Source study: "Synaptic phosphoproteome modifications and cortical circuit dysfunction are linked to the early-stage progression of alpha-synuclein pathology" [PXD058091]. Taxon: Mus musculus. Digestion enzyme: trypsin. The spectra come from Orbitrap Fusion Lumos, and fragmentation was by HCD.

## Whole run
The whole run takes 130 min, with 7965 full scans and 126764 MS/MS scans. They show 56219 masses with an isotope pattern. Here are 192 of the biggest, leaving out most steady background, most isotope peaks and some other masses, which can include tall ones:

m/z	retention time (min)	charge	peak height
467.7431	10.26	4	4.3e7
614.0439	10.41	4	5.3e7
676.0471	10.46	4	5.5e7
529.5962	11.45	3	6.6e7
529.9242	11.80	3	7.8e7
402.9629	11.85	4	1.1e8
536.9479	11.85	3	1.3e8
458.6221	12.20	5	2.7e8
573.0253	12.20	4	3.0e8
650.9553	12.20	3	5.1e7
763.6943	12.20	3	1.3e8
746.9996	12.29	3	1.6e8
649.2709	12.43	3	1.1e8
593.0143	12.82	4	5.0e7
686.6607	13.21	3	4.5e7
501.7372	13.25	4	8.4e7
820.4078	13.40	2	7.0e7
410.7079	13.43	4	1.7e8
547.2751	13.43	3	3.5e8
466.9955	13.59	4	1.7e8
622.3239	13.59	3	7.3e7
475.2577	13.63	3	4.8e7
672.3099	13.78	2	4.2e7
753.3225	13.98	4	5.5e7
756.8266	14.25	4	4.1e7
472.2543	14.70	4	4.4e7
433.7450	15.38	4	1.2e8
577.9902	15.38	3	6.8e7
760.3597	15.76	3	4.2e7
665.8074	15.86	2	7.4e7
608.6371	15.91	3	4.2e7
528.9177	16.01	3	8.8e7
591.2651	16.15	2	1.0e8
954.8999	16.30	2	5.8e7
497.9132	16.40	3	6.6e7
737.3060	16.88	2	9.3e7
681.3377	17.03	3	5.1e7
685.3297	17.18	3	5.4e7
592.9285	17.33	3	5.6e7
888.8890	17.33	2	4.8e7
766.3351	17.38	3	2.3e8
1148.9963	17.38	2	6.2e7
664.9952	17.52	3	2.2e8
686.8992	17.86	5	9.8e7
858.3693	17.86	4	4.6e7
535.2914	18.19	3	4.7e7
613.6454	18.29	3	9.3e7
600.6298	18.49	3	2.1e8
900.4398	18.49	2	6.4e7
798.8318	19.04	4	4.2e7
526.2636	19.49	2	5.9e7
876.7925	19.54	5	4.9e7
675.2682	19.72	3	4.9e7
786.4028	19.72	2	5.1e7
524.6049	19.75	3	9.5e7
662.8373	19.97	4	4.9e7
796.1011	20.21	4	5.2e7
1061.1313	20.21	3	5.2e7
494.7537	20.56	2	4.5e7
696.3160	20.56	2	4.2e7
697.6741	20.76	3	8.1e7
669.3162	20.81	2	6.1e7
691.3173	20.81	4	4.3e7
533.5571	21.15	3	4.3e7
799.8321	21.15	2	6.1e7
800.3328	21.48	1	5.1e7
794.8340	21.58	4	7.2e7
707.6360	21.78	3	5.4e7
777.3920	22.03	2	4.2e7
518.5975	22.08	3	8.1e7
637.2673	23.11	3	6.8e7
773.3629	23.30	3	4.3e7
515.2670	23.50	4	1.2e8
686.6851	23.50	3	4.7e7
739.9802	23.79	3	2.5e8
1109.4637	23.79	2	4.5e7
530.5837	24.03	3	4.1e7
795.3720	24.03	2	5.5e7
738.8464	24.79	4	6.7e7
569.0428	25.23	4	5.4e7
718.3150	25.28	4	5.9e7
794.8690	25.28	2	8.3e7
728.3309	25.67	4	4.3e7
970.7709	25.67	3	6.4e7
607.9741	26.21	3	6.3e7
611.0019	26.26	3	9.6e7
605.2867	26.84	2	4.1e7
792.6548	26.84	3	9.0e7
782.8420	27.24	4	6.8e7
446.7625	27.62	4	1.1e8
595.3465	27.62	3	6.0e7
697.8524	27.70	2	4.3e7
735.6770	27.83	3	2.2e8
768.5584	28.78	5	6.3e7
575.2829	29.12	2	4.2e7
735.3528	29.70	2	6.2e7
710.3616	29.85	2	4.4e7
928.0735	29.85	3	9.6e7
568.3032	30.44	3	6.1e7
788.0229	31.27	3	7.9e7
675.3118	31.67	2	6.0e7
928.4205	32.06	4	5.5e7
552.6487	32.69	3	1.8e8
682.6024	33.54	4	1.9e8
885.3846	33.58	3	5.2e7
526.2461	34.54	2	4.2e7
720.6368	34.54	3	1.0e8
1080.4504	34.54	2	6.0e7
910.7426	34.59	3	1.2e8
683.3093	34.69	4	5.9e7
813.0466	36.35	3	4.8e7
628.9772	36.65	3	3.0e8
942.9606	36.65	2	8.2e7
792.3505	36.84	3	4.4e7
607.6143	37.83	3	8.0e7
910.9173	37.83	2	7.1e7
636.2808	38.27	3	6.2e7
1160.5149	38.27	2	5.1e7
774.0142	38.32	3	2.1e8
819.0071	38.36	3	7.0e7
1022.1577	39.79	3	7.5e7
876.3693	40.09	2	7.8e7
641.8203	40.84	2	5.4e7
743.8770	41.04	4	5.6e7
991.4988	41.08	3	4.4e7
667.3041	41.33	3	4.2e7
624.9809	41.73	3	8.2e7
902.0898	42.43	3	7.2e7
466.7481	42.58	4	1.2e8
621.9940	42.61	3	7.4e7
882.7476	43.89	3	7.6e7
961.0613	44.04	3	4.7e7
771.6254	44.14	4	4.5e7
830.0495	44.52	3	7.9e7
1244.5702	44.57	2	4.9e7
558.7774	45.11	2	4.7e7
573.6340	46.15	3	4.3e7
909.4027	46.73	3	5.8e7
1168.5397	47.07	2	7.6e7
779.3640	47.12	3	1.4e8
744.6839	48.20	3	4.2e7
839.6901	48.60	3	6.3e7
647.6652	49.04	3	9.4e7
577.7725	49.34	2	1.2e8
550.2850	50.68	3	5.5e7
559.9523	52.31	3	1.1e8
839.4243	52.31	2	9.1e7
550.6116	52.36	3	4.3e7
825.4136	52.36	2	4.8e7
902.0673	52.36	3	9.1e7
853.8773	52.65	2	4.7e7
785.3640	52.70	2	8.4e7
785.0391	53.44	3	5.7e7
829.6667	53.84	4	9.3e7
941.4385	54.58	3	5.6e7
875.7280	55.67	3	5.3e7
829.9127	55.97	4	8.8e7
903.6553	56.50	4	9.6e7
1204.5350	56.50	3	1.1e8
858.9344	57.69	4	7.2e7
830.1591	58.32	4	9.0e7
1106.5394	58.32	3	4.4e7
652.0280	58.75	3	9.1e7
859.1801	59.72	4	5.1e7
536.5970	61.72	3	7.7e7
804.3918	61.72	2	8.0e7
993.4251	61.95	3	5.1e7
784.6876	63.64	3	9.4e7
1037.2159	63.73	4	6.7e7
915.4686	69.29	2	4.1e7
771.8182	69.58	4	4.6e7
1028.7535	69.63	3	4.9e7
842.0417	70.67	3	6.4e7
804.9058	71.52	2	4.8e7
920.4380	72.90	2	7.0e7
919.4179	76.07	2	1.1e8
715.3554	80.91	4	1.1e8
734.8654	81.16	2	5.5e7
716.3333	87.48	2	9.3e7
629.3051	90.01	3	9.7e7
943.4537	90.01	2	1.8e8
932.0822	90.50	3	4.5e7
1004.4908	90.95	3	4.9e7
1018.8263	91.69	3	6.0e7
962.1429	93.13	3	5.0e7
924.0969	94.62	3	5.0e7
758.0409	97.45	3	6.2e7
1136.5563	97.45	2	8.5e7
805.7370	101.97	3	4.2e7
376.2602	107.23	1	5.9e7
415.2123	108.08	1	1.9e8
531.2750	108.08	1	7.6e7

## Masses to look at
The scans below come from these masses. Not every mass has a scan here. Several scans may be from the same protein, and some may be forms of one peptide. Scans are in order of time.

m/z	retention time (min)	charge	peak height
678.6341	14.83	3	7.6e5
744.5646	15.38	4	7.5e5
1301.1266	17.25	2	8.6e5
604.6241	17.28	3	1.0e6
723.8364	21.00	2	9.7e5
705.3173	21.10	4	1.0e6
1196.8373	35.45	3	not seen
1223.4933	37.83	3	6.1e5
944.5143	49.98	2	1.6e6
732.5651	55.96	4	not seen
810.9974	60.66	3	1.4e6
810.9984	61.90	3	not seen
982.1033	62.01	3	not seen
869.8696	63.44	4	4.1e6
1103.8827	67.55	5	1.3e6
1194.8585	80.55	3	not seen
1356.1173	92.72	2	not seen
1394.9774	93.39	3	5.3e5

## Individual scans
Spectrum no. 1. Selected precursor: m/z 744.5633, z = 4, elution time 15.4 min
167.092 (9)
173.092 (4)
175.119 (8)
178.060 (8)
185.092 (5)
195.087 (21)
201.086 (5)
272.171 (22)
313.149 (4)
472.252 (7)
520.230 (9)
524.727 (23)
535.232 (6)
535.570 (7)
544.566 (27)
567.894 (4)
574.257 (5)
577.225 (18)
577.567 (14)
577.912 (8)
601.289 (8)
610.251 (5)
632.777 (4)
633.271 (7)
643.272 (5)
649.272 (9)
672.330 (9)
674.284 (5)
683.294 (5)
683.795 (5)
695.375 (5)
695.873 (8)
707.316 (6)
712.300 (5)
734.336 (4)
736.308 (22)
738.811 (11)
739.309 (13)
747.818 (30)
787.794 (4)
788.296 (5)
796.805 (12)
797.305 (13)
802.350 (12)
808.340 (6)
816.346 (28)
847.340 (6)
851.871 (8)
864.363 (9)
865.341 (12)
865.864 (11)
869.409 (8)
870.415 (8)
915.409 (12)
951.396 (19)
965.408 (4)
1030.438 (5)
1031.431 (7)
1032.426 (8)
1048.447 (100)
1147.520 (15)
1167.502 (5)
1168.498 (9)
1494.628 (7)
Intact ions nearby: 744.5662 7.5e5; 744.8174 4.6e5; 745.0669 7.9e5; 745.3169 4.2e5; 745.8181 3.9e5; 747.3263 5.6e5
Fragment annotation: 175.119 -> y1 +R, 520.230 -> y4 +C[Carbamidomethyl]QG, 649.272 -> y5 +E, 736.308 -> y6 +S, 864.363 -> y7 +Q, 951.396 -> y8 +S, 1048.447 -> y9 +P, 524.727 -> y9^2, 1147.520 -> y10 +V, 574.257 -> y10^2, 201.086 -> b2 +AE, 796.805 -> b14^2, 865.341 -> b15^2 +H, 577.225 -> b15^3, 610.251 -> b16^3 +V, 643.272 -> b17^3 +V, 847.340 -> y7-NH3, 1030.438 -> y9-H2O, 1031.431 -> y9-NH3, 734.336 -> b7-H3PO4, 632.777 -> b12-H3PO4^2, 683.294 -> b13-H3PO4^2, 1494.628 -> b14-H3PO4, 747.818 -> b14-H3PO4^2, 787.794 -> b14-H2O^2, 788.296 -> b14-NH3^2, 816.346 -> b15-H3PO4^2, 915.409 -> b17-H3PO4^2, 173.092 -> a2, 167.092 -> int. HG-CO, 185.092 -> int. PS, 195.087 -> int. HG, 313.149 -> int. PSQ, 683.795 -> b13-H3PO4^2 isotope, 797.305 -> b14^2 isotope, 1032.426 -> y9-NH3 isotope
Plausible peptides:
* AES[Phospho]GRNHGESQETEHVVPSQSEC[Carbamidomethyl]QGR: 0.75
* AESGRNHGES[Phospho]QETEHVVPSQSEC[Carbamidomethyl]QGR: 0.20
From: Protein FAM13C (Fam13c, Q9DBR2)

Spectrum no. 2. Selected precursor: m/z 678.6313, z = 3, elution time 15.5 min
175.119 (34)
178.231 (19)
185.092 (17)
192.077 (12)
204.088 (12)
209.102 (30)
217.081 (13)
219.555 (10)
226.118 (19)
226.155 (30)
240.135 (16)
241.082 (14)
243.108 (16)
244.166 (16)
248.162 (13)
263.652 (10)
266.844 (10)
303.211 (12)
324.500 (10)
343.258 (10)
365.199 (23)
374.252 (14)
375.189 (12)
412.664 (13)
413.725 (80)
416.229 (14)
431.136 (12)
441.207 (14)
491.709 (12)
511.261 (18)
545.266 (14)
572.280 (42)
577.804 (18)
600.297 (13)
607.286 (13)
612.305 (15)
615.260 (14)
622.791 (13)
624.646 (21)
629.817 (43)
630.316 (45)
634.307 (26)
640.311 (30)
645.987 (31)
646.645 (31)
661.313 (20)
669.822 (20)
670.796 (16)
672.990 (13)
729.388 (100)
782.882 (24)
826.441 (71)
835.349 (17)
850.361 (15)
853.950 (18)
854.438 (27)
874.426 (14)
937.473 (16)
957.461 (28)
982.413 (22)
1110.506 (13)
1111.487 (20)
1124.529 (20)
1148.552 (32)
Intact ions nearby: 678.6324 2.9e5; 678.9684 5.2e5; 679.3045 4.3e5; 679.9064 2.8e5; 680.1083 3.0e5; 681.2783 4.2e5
Fragment annotation: 175.119 -> y1 +R, 303.211 -> y2 +K, 374.252 -> y3 +A, 729.388 -> y6 +PEE, 365.199 -> y6^2, 826.441 -> y7 +P, 413.725 -> y7^2, 937.473 -> y8-NH3, 982.413 -> b9-H3PO4
Plausible peptides:
* VPTQQS[Phospho]EDDQPPEEAKR: 0.55
* VPT[Phospho]QQSEDDQPPEEAKR: 0.35
From: 480-kDa ankyrinG (Ank3, W6PPR4)

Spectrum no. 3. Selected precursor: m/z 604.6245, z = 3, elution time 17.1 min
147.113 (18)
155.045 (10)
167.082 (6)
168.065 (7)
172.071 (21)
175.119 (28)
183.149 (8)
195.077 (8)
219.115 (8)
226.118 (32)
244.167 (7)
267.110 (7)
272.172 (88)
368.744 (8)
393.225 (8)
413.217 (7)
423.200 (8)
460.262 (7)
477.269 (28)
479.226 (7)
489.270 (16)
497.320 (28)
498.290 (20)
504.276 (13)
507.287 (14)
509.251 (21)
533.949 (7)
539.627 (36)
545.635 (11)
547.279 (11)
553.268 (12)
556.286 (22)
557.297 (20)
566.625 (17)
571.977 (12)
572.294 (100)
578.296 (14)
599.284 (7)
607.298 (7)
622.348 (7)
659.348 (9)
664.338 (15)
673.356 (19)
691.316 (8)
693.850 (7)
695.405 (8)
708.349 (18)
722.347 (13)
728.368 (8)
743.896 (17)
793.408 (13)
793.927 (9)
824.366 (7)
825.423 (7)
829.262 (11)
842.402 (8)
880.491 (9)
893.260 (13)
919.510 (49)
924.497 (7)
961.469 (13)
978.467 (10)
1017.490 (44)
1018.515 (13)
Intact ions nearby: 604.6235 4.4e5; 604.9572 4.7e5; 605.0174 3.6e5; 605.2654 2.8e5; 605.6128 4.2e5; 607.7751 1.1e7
Fragment annotation: 175.119 -> y1 +R, 497.320 -> y4 +PPK, 1017.490 -> y8, 509.251 -> y8^2, 728.368 -> y13^2, 172.071 -> b2 +GN, 919.510 -> y8-H3PO4, 460.262 -> y8-H3PO4^2, 622.348 -> y11-H3PO4^2, 155.045 -> b2-NH3
Plausible peptides:
* GNAGGGGPQVPQQS[Phospho]PPKR: 0.90
From: Protein FAM53C (Fam53c, Q8BXQ8)

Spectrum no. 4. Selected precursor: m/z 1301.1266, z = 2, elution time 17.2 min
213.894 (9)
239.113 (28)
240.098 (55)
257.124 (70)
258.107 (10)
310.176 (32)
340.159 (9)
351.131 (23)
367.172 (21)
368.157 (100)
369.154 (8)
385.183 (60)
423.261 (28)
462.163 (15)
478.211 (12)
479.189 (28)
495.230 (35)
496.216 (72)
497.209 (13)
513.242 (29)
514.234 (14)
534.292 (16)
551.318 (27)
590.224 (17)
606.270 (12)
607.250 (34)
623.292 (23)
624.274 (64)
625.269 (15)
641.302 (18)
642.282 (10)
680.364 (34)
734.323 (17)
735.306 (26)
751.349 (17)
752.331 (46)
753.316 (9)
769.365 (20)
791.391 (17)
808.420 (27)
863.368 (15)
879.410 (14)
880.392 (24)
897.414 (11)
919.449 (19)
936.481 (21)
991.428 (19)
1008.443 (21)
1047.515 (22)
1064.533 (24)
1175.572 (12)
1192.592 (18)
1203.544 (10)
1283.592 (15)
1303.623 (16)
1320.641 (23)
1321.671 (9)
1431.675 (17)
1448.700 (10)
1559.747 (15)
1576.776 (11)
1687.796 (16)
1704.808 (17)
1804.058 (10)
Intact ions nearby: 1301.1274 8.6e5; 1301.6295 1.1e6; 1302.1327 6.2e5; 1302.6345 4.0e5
Fragment annotation: 310.176 -> y2 +YK, 423.261 -> y3 +L, 551.318 -> y4 +Q, 680.364 -> y5 +E, 808.420 -> y6 +Q, 936.481 -> y7 +Q, 1064.533 -> y8 +Q, 1192.592 -> y9 +Q, 1320.641 -> y10 +Q, 1448.700 -> y11 +Q, 1576.776 -> y12 +Q, 1704.808 -> y13 +Q, 257.124 -> b2 +QQ, 385.183 -> b3 +Q, 513.242 -> b4 +Q, 641.302 -> b5 +Q, 769.365 -> b6 +Q, 897.414 -> b7 +Q, 534.292 -> y4-NH3, 791.391 -> y6-NH3, 919.449 -> y7-NH3, 1047.515 -> y8-NH3, 1175.572 -> y9-NH3, 1303.623 -> y10-NH3, 1431.675 -> y11-NH3, 1559.747 -> y12-NH3, 1687.796 -> y13-NH3, 239.113 -> b2-H2O, 240.098 -> b2-NH3, 367.172 -> b3-H2O, 368.157 -> b3-NH3, 495.230 -> b4-H2O, 496.216 -> b4-NH3, 623.292 -> b5-H2O, 624.274 -> b5-NH3, 751.349 -> b6-H2O, 752.331 -> b6-NH3, 879.410 -> b7-H2O, 880.392 -> b7-NH3, 1008.443 -> b8-NH3, 258.107 -> int. QE
Plausible peptides:
* QQQQQQQQQQQQQQQEQLYK: 0.99
From: Proline-rich coiled-coil 2B (Prrc2b, F8WHT3)

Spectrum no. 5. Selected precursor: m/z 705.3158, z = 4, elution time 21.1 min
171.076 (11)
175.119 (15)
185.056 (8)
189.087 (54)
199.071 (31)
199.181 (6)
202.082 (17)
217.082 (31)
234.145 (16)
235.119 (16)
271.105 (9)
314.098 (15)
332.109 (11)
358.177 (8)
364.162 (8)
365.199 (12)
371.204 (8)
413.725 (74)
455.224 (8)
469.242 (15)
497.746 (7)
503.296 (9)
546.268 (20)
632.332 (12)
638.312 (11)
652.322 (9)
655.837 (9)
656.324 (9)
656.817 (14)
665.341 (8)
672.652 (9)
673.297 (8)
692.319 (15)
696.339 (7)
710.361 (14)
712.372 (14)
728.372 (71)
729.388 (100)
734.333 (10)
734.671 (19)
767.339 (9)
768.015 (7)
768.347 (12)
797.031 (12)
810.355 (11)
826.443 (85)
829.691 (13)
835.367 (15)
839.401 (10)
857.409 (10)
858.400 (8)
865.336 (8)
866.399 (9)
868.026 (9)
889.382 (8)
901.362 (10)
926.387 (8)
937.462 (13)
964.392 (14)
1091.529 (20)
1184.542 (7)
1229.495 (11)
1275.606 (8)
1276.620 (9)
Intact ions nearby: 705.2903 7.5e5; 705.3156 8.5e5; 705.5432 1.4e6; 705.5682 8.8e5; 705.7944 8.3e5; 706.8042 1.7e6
Fragment annotation: 175.119 -> y1 +R, 503.296 -> y4 +EAK, 632.332 -> y5 +E, 729.388 -> y6 +P, 365.199 -> y6^2, 826.443 -> y7 +P, 413.725 -> y7^2, 1184.542 -> y10 +DDQ, 202.082 -> b2 +SN, 865.336 -> b7, 964.392 -> b8 +V, 712.372 -> y6-NH3, 937.462 -> y8-NH3, 469.242 -> y8-NH3^2, 185.056 -> b2-NH3, 271.105 -> b3-H3PO4, 767.339 -> b7-H3PO4, 866.399 -> b8-H3PO4, 189.087 -> int. SE-CO, 199.071 -> int. SE-H2O, 217.082 -> int. SE, 314.098 -> int. SED-H2O, 332.109 -> int. SED, 455.224 -> int. PTQQ
Plausible peptides:
* SNS[Phospho]PENRVPTQQSEDDQPPEEAKR: 0.90
From: 480-kDa ankyrinG (Ank3, W6PPR4)

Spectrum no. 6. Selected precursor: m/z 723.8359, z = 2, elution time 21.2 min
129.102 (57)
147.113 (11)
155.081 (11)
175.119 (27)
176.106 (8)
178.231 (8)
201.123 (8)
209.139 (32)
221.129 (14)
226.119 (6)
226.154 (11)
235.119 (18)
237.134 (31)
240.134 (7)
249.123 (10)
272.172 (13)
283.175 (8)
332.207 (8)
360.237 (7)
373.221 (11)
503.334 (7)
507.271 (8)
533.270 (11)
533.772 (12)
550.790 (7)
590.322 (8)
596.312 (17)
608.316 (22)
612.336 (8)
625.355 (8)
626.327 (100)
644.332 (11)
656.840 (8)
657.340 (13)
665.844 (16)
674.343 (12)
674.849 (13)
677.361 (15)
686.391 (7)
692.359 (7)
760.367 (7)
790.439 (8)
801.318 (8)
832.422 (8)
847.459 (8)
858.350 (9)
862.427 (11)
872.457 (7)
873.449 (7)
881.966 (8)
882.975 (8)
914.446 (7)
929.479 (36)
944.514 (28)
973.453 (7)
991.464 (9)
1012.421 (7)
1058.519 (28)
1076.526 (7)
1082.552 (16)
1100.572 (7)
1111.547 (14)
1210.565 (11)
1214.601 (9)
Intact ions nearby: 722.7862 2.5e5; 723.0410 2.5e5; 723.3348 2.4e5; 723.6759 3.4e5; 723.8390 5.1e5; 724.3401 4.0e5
Fragment annotation: 175.119 -> y1 +R, 360.237 -> y3 +GK, 590.322 -> y5 +TE, 677.361 -> y6 +S, 790.439 -> y7 +L, 847.459 -> y8 +G, 944.514 -> y9 +P, 249.123 -> b2 +FT, 507.271 -> y10-H3PO4^2, 1100.572 -> y11-H3PO4, 550.790 -> y11-H3PO4^2, 221.129 -> a2, 674.849 -> parent-H3PO4^2
Plausible peptides:
* FTSS[Phospho]PGLSTEGKR: 0.95
From: Calcium/calmodulin dependent serine protein kinase (Cask, B1AUH5)

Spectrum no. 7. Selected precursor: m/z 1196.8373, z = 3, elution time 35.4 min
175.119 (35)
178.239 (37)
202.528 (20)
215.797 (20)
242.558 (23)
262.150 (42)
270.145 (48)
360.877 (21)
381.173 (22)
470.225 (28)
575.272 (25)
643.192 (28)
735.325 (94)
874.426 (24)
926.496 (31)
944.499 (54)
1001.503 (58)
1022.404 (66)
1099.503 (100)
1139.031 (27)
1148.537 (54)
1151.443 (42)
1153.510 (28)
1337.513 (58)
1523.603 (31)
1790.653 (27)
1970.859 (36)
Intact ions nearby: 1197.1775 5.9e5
Fragment annotation: 175.119 -> y1 +R, 262.150 -> y2 +S, 735.325 -> y7, 1022.404 -> y10 +GDD, 1151.443 -> y11 +E, 1337.513 -> y13 +GE, 1523.603 -> y15 +GE, 575.272 -> b6, 944.499 -> b9 +LKQ, 926.496 -> b9-H2O, 270.145 -> int. PTA, 470.225 -> int. PTAAE
Plausible peptides:
* LSESSALKQPAT[Phospho]PTAAESSEGEGEEGDDGGETESR: 0.65
* LSESSALKQPATPTAAESS[Phospho]EGEGEEGDDGGETESR: 0.10
* LSESSALKQPATPTAAES[Phospho]SEGEGEEGDDGGETESR: 0.05
* LSESSALKQPATPT[Phospho]AAESSEGEGEEGDDGGETESR: 0.05
From: ATPase WRNIP1 (Wrnip1, Q91XU0)

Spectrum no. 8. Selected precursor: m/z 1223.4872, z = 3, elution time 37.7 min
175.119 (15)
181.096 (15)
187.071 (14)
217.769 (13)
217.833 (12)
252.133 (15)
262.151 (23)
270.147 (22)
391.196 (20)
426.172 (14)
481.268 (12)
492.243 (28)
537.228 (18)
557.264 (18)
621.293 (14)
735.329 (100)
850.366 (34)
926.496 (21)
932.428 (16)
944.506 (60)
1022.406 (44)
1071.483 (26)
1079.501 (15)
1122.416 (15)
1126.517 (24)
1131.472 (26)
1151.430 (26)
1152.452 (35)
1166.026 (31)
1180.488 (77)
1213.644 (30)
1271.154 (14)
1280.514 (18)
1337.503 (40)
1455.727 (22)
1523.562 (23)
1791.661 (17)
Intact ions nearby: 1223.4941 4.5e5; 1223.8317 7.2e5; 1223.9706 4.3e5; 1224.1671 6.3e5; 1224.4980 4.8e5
Fragment annotation: 175.119 -> y1 +R, 262.151 -> y2 +S, 391.196 -> y3 +E, 492.243 -> y4 +T, 621.293 -> y5 +E, 735.329 -> y7 +GG, 850.366 -> y8 +D, 1022.406 -> y10 +GD, 1151.430 -> y11 +E, 1337.503 -> y13 +GE, 1523.562 -> y15 +GE, 944.506 -> b9, 1213.644 -> b12 +PAT, 557.264 -> b6-H2O, 926.496 -> b9-H2O, 187.071 -> int. EG, 252.133 -> int. PAT-H2O, 270.147 -> int. PAT
Plausible peptides:
* LSESSALKQPATPT[Phospho]AAES[Phospho]SEGEGEEGDDGGETESR: 0.30
* LSESSALKQPATPTAAES[Phospho]S[Phospho]EGEGEEGDDGGETESR: 0.25
* LSESSALKQPATPT[Phospho]AAESS[Phospho]EGEGEEGDDGGETESR: 0.20
* LSESSALKQPAT[Phospho]PTAAES[Phospho]SEGEGEEGDDGGETESR: 0.05
From: ATPase WRNIP1 (Wrnip1, Q91XU0), if the peptide is right

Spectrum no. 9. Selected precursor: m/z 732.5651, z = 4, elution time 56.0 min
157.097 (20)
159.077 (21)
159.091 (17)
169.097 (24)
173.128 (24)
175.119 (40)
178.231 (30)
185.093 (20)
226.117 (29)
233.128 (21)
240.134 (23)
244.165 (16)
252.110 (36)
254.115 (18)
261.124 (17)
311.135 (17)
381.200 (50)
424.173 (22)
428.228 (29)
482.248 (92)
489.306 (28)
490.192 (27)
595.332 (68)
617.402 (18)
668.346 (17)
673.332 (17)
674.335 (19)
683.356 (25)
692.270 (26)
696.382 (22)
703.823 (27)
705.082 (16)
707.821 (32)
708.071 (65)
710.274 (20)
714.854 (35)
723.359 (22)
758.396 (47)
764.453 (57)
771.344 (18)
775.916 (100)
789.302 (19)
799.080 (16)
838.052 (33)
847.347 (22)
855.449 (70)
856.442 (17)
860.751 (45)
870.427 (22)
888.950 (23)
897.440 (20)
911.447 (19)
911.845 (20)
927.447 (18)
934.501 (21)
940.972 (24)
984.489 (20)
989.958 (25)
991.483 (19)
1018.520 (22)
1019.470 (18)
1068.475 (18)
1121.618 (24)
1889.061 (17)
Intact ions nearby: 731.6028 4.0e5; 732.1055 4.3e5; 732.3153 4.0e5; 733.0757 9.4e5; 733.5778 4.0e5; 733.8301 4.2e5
Fragment annotation: 489.306 -> y5, 617.402 -> y6 +K, 764.453 -> y7 +F, 1121.618 -> y10 +DEL, 252.110 -> b2 +HN, 710.274 -> b6, 847.347 -> b7 +H, 424.173 -> b7^2, 692.270 -> b6-H2O, 789.302 -> b14-H3PO4^2
Plausible peptides:
* HNQDSQHC[Carbamidomethyl]SLS[Phospho]GDEEDELFKGATLK as its M+2 isotope: 0.50
* HNQDSQHC[Carbamidomethyl]S[Phospho]LSGDEEDELFKGATLK as its M+2 isotope: 0.40
From: FK506-binding protein 15 (Fkbp15, Q6P9Q6)

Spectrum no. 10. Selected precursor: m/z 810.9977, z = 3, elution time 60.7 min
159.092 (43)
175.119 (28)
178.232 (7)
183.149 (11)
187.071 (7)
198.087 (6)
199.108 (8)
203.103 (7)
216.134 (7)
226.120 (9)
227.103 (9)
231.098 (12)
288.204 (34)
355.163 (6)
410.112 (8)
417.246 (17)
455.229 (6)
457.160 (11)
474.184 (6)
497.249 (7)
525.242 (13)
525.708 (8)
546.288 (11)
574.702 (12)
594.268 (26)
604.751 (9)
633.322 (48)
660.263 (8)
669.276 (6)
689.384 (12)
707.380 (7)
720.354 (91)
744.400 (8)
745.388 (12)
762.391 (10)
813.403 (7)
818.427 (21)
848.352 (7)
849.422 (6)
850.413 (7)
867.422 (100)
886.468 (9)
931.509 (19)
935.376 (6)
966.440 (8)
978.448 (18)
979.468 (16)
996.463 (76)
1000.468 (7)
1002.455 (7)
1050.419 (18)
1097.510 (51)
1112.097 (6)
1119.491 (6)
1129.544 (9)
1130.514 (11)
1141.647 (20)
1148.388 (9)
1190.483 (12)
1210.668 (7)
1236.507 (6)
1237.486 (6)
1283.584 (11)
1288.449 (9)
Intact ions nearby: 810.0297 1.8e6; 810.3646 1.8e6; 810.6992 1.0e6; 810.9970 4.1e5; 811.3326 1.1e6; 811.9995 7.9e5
Fragment annotation: 175.119 -> y1 +R, 288.204 -> y2 +I, 417.246 -> y3 +E, 546.288 -> y4 +E, 633.322 -> y5 +S, 720.354 -> y6 +S, 867.422 -> y7 +F, 996.463 -> y8 +E, 1097.510 -> y9 +T, 1283.584 -> y10 +W, 525.242 -> b5, 1148.388 -> b10, 574.702 -> b10^2, 978.448 -> y8-H2O, 594.268 -> b6-H3PO4, 1050.419 -> b10-H3PO4, 525.708 -> b10-H3PO4^2, 669.276 -> b12-H3PO4^2, 497.249 -> a5, 199.108 -> int. PE-CO, 203.103 -> int. TE-CO, 227.103 -> int. PE, 231.098 -> int. TE, 457.160 -> int. PEDD, 159.092 -> imm W
Plausible peptides:
* SDKGHS[Phospho]PEDDWTEFSSEEIR: 0.98
From: 480-kDa ankyrinG (Ank3, W6PPR4)

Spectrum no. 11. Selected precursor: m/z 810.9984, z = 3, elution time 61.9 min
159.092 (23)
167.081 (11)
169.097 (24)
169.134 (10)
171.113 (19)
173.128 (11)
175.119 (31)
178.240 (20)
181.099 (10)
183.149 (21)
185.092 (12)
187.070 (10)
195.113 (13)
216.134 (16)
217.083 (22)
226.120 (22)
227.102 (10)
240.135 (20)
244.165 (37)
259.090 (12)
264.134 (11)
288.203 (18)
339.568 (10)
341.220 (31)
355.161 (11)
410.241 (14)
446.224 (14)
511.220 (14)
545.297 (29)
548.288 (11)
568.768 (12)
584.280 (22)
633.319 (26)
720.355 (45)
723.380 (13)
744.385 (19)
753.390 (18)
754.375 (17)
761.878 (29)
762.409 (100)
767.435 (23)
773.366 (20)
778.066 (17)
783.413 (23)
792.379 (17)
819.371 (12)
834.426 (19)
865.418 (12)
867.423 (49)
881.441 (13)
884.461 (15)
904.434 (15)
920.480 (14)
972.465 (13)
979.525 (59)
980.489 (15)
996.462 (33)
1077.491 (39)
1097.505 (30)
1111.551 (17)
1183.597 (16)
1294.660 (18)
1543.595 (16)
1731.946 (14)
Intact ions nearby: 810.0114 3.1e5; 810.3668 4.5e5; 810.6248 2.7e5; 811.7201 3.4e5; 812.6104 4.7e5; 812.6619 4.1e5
The same precursor as scan 10. Recurring here: that scan's y1, y2, y5, y6, y7, y8 and y9.
Fragment annotation: 175.119 -> y1 +R, 288.203 -> y2 +I, 633.319 -> y5 +SEE, 720.355 -> y6 +S, 867.423 -> y7 +F, 996.462 -> y8 +E, 1097.505 -> y9 +T, 159.092 -> imm W
Plausible peptides:
* SDKGHS[Phospho]PEDDWTEFSSEEIR: 0.50
* S[Phospho]DKGHSPEDDWTEFSSEEIR: 0.35
From: 480-kDa ankyrinG (Ank3, W6PPR4)

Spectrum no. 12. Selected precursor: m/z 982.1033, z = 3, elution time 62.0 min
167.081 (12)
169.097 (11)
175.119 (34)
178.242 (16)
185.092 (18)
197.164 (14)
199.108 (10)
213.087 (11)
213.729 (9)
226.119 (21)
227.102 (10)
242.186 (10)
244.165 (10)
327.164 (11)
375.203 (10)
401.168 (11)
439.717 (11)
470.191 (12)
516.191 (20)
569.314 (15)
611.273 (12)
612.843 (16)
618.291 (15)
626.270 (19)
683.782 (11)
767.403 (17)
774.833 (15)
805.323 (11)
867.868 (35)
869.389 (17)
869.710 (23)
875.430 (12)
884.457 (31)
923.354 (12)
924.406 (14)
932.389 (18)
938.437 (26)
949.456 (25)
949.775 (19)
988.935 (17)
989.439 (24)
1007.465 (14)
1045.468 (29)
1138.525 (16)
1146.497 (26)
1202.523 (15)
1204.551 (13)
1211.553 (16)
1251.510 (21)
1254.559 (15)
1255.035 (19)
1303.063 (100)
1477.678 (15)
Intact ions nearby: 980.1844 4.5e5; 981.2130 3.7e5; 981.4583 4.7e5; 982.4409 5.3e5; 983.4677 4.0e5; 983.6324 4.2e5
Fragment annotation: 175.119 -> y1 +R, 439.717 -> y7^2, 1007.465 -> y8 +E, 1251.510 -> y10 +ED, 626.270 -> y10^2, 683.782 -> y11^2 +D, 242.186 -> b2 +KL, 989.439 -> y8-H2O, 774.833 -> y13-H3PO4^2, 867.868 -> y15-H3PO4^2, 932.389 -> y16-H3PO4^2, 988.935 -> y17-H3PO4^2, 1045.468 -> y18-H3PO4^2, 1146.497 -> y20-H3PO4^2, 1254.559 -> y22-H3PO4^2, 1303.063 -> y23-H3PO4^2, 1255.035 -> b22-H2O^2, 949.456 -> parent-H3PO4^3, 167.081 -> int. PS-H2O, 185.092 -> int. PS, 401.168 -> int. PSES, 516.191 -> int. PSESD
Plausible peptides:
* KLPSESDLLEGEVT[Phospho]DEDEEAEMSRR: 0.99
From: Inactive phospholipase C-like protein 1 (Plcl1, Q3USB7)

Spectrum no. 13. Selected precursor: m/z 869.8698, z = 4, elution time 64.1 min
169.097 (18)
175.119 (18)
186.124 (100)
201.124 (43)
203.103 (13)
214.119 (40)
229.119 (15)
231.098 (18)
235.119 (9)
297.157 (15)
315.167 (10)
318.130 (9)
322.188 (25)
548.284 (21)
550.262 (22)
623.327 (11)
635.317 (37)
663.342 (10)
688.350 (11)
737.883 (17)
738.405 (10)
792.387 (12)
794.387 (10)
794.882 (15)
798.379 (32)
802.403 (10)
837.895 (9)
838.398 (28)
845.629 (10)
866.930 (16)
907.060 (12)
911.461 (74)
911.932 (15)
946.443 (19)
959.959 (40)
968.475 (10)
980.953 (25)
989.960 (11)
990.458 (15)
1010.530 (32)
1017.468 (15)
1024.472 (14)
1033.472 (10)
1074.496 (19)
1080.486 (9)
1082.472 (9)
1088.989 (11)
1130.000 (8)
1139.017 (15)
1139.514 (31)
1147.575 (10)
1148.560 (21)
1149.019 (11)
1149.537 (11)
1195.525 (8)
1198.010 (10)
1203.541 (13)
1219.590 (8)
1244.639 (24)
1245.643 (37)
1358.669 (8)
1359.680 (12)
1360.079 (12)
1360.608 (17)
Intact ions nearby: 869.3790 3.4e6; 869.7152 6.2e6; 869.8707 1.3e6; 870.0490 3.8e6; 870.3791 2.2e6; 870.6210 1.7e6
Fragment annotation: 175.119 -> y1 +R, 550.262 -> y6, 663.342 -> y7 +I, 792.387 -> y8 +E, 1219.590 -> y12, 688.350 -> y13^2 +R, 737.883 -> y14^2 +V, 802.403 -> y15^2 +E, 866.930 -> y16^2 +E, 959.959 -> y18^2 +GE, 1017.468 -> y19^2 +D, 1074.496 -> y20^2 +N, 1139.017 -> y21^2 +E, 1203.541 -> y22^2 +E, 229.119 -> b2 +DL, 1358.669 -> y13-NH3, 1130.000 -> y21-H2O^2, 1360.079 -> y25-H3PO4^2, 201.124 -> a2, 1139.514 -> y21^2 isotope, 1359.680 -> y13-NH3 isotope
Plausible peptides:
* DLFNGLDS[Phospho]EEENDGEEEVRPSKDEIGSSSGR: 0.99
From: LysM and putative peptidoglycan-binding domain-containing protein 1 (Lysmd1, Q9D0E3)

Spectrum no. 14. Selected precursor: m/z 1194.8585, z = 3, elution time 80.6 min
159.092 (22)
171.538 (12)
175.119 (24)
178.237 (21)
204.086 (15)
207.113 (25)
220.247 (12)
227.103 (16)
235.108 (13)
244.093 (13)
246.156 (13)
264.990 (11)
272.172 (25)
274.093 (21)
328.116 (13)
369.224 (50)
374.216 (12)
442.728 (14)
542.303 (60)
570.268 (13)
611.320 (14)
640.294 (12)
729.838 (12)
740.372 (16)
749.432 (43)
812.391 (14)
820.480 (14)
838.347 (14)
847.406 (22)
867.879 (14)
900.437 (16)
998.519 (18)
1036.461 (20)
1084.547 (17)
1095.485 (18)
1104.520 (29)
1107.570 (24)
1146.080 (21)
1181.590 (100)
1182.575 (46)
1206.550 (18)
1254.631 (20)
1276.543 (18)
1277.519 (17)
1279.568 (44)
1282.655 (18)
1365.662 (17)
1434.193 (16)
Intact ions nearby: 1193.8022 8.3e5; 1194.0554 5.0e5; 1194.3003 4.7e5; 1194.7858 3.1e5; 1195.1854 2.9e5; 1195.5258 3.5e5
Fragment annotation: 175.119 -> y1 +R, 246.156 -> y2 +A, 374.216 -> y3 +Q, 542.303 -> y5 +PA, 838.347 -> y7 +ES[Phospho], 1095.485 -> y10 +GSL, 1279.568 -> y12 +PS, 640.294 -> y12^2, 235.108 -> b2 +SF, 611.320 -> y6-H3PO4, 740.372 -> y7-H3PO4, 1084.547 -> y11-H3PO4, 1181.590 -> y12-H3PO4, 867.879 -> y16-NH3^2, 1104.520 -> y21-H3PO4^2, 207.113 -> a2, 244.093 -> int. EN, 159.092 -> imm W
Plausible peptides:
* SFADENNVFHDPVDGWQNETPSGSLES[Phospho]PAQAR as its M+1 isotope: 0.70
* SFADEN[Deamidated]NVFHDPVDGWQNETPSGSLES[Phospho]PAQAR: 0.10
* SFADENN[Deamidated]VFHDPVDGWQNETPSGSLES[Phospho]PAQAR: 0.05
From: 480-kDa ankyrinG (Ank3, W6PPR4)

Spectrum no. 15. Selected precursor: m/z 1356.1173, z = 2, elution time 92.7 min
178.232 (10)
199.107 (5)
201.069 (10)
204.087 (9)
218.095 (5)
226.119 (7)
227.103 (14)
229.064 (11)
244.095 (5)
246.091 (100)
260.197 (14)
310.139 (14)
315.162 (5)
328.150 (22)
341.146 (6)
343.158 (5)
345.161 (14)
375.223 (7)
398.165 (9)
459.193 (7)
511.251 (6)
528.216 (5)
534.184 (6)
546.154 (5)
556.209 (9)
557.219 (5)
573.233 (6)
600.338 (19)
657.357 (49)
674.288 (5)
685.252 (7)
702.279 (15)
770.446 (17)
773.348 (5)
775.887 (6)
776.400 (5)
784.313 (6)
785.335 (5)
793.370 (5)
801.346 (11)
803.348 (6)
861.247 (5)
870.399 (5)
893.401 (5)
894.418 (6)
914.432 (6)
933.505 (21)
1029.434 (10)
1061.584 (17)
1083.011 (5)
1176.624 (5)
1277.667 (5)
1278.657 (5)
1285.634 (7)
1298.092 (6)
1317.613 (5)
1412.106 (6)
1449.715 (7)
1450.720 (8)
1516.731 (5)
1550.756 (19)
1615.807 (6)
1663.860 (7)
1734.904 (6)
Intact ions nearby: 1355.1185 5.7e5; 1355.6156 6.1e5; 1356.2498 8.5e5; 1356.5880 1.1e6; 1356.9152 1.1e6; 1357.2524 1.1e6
Fragment annotation: 260.197 -> y2 +LK, 375.223 -> y3 +D, 600.338 -> y5 +PQ, 657.357 -> y6 +G, 770.446 -> y7 +L, 933.505 -> y8 +Y, 1061.584 -> y9 +K, 1176.624 -> y10 +D, 1277.667 -> y11 +T, 1449.715 -> y13 +GD, 1550.756 -> y14 +T, 775.887 -> y14^2, 1663.860 -> y15 +I, 1734.904 -> y16 +A, 201.069 -> b2-H2O, 341.146 -> int. PQD, 398.165 -> int. GPQD, 1450.720 -> y13 isotope
Plausible peptides:
* M[Oxidation]ALPHS[Phospho]EDAITGDTDKYLGPQDLK: 0.99
From: a variant or close relative of 480-kDa ankyrinG (Ank3, W6PPR4)

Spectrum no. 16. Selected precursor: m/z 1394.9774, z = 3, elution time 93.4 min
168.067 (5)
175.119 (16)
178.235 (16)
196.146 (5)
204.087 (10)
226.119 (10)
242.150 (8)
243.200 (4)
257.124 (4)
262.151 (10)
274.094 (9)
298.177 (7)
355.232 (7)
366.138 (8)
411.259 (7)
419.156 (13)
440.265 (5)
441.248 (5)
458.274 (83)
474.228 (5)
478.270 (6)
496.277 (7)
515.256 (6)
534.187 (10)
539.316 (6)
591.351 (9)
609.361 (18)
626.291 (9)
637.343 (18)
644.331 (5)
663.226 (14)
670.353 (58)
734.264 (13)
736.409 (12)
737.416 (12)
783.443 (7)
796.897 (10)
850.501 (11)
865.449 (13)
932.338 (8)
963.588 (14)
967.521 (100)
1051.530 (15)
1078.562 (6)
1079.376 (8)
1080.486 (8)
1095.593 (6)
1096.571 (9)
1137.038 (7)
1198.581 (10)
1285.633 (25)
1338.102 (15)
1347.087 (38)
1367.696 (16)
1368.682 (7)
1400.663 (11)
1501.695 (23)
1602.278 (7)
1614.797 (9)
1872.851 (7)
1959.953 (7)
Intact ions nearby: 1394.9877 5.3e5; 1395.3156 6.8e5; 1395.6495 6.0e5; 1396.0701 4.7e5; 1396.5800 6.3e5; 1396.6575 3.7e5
Fragment annotation: 175.119 -> y1 +R, 262.151 -> y2 +S, 458.274 -> y4 +PV, 670.353 -> y6 +PD, 783.443 -> y7 +L, 967.521 -> y9 +PS, 1095.593 -> y10 +Q, 1367.696 -> y13 +GSQ, 796.897 -> y15^2 +PQ, 242.150 -> b2 +QI, 355.232 -> b3 +L, 737.416 -> b7, 850.501 -> b8 +L, 963.588 -> b9 +I, 440.265 -> y4-H2O, 441.248 -> y4-NH3, 1078.562 -> y10-NH3, 226.119 -> int. PQ, 257.124 -> int. QQ, 298.177 -> int. PSL, 411.259 -> int. PSLI, 496.277 -> int. PTPSL, 609.361 -> int. PTPSLI, 626.291 -> int. PQGSQQ
Plausible peptides:
* QILPTPSLIPT[Phospho]IQEEEDSDEDC[Carbamidomethyl]PQGSQQPSLPDPVSR: 0.45
* QILPTPSLIPTIQEEEDS[Phospho]DEDC[Carbamidomethyl]PQGSQQPSLPDPVSR: 0.40
From: Protein FAM13C (Fam13c, Q9DBR2)

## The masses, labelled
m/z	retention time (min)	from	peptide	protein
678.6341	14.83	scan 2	VPTQQS[Phospho]EDDQPPEEAKR (site uncertain)	Ank3
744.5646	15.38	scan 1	AES[Phospho]GRNHGESQETEHVVPSQSEC[Carbamidomethyl]QGR (site uncertain)	Fam13c
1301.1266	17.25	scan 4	QQQQQQQQQQQQQQQEQLYK	Prrc2b
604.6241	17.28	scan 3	GNAGGGGPQVPQQS[Phospho]PPKR	Fam53c
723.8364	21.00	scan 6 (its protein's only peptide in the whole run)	FTSS[Phospho]PGLSTEGKR	Cask (rests on one peptide)
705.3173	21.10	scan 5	SNS[Phospho]PENRVPTQQSEDDQPPEEAKR	Ank3
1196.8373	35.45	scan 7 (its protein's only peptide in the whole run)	LSESSALKQPAT[Phospho]PTAAESSEGEGEEGDDGGETESR (site uncertain)	Wrnip1 (rests on one peptide)
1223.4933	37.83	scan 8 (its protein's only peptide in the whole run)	LSESSALKQPATPT[Phospho]AAES[Phospho]SEGEGEEGDDGGETESR (only a guess)	Wrnip1, if the peptide is right (rests on one peptide)
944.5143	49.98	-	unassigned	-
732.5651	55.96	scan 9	HNQDSQHC[Carbamidomethyl]SLS[Phospho]GDEEDELFKGATLK as its M+2 isotope (site uncertain)	Fkbp15
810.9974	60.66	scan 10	SDKGHS[Phospho]PEDDWTEFSSEEIR	Ank3
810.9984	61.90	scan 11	SDKGHS[Phospho]PEDDWTEFSSEEIR (site uncertain)	Ank3
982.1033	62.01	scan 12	KLPSESDLLEGEVT[Phospho]DEDEEAEMSRR	Plcl1
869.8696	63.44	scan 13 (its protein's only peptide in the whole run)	DLFNGLDS[Phospho]EEENDGEEEVRPSKDEIGSSSGR	Lysmd1 (rests on one peptide)
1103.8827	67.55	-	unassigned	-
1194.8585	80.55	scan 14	SFADENNVFHDPVDGWQNETPSGSLES[Phospho]PAQAR as its M+1 isotope (uncertain)	Ank3
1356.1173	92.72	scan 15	M[Oxidation]ALPHS[Phospho]EDAITGDTDKYLGPQDLK	a variant or close relative of Ank3
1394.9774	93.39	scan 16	QILPTPSLIPT[Phospho]IQEEEDSDEDC[Carbamidomethyl]PQGSQQPSLPDPVSR (site uncertain)	Fam13c

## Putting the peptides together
- Scans 1 and 16: 2 peptides of Protein FAM13C (Fam13c, Q9DBR2). These scans cover residues 97-122 and 450-486 of its 601 residues.
- Scans 2, 5, 10, 11, 14 and 15: 5 peptides of 480-kDa ankyrinG (Ank3, W6PPR4) or of its close relatives.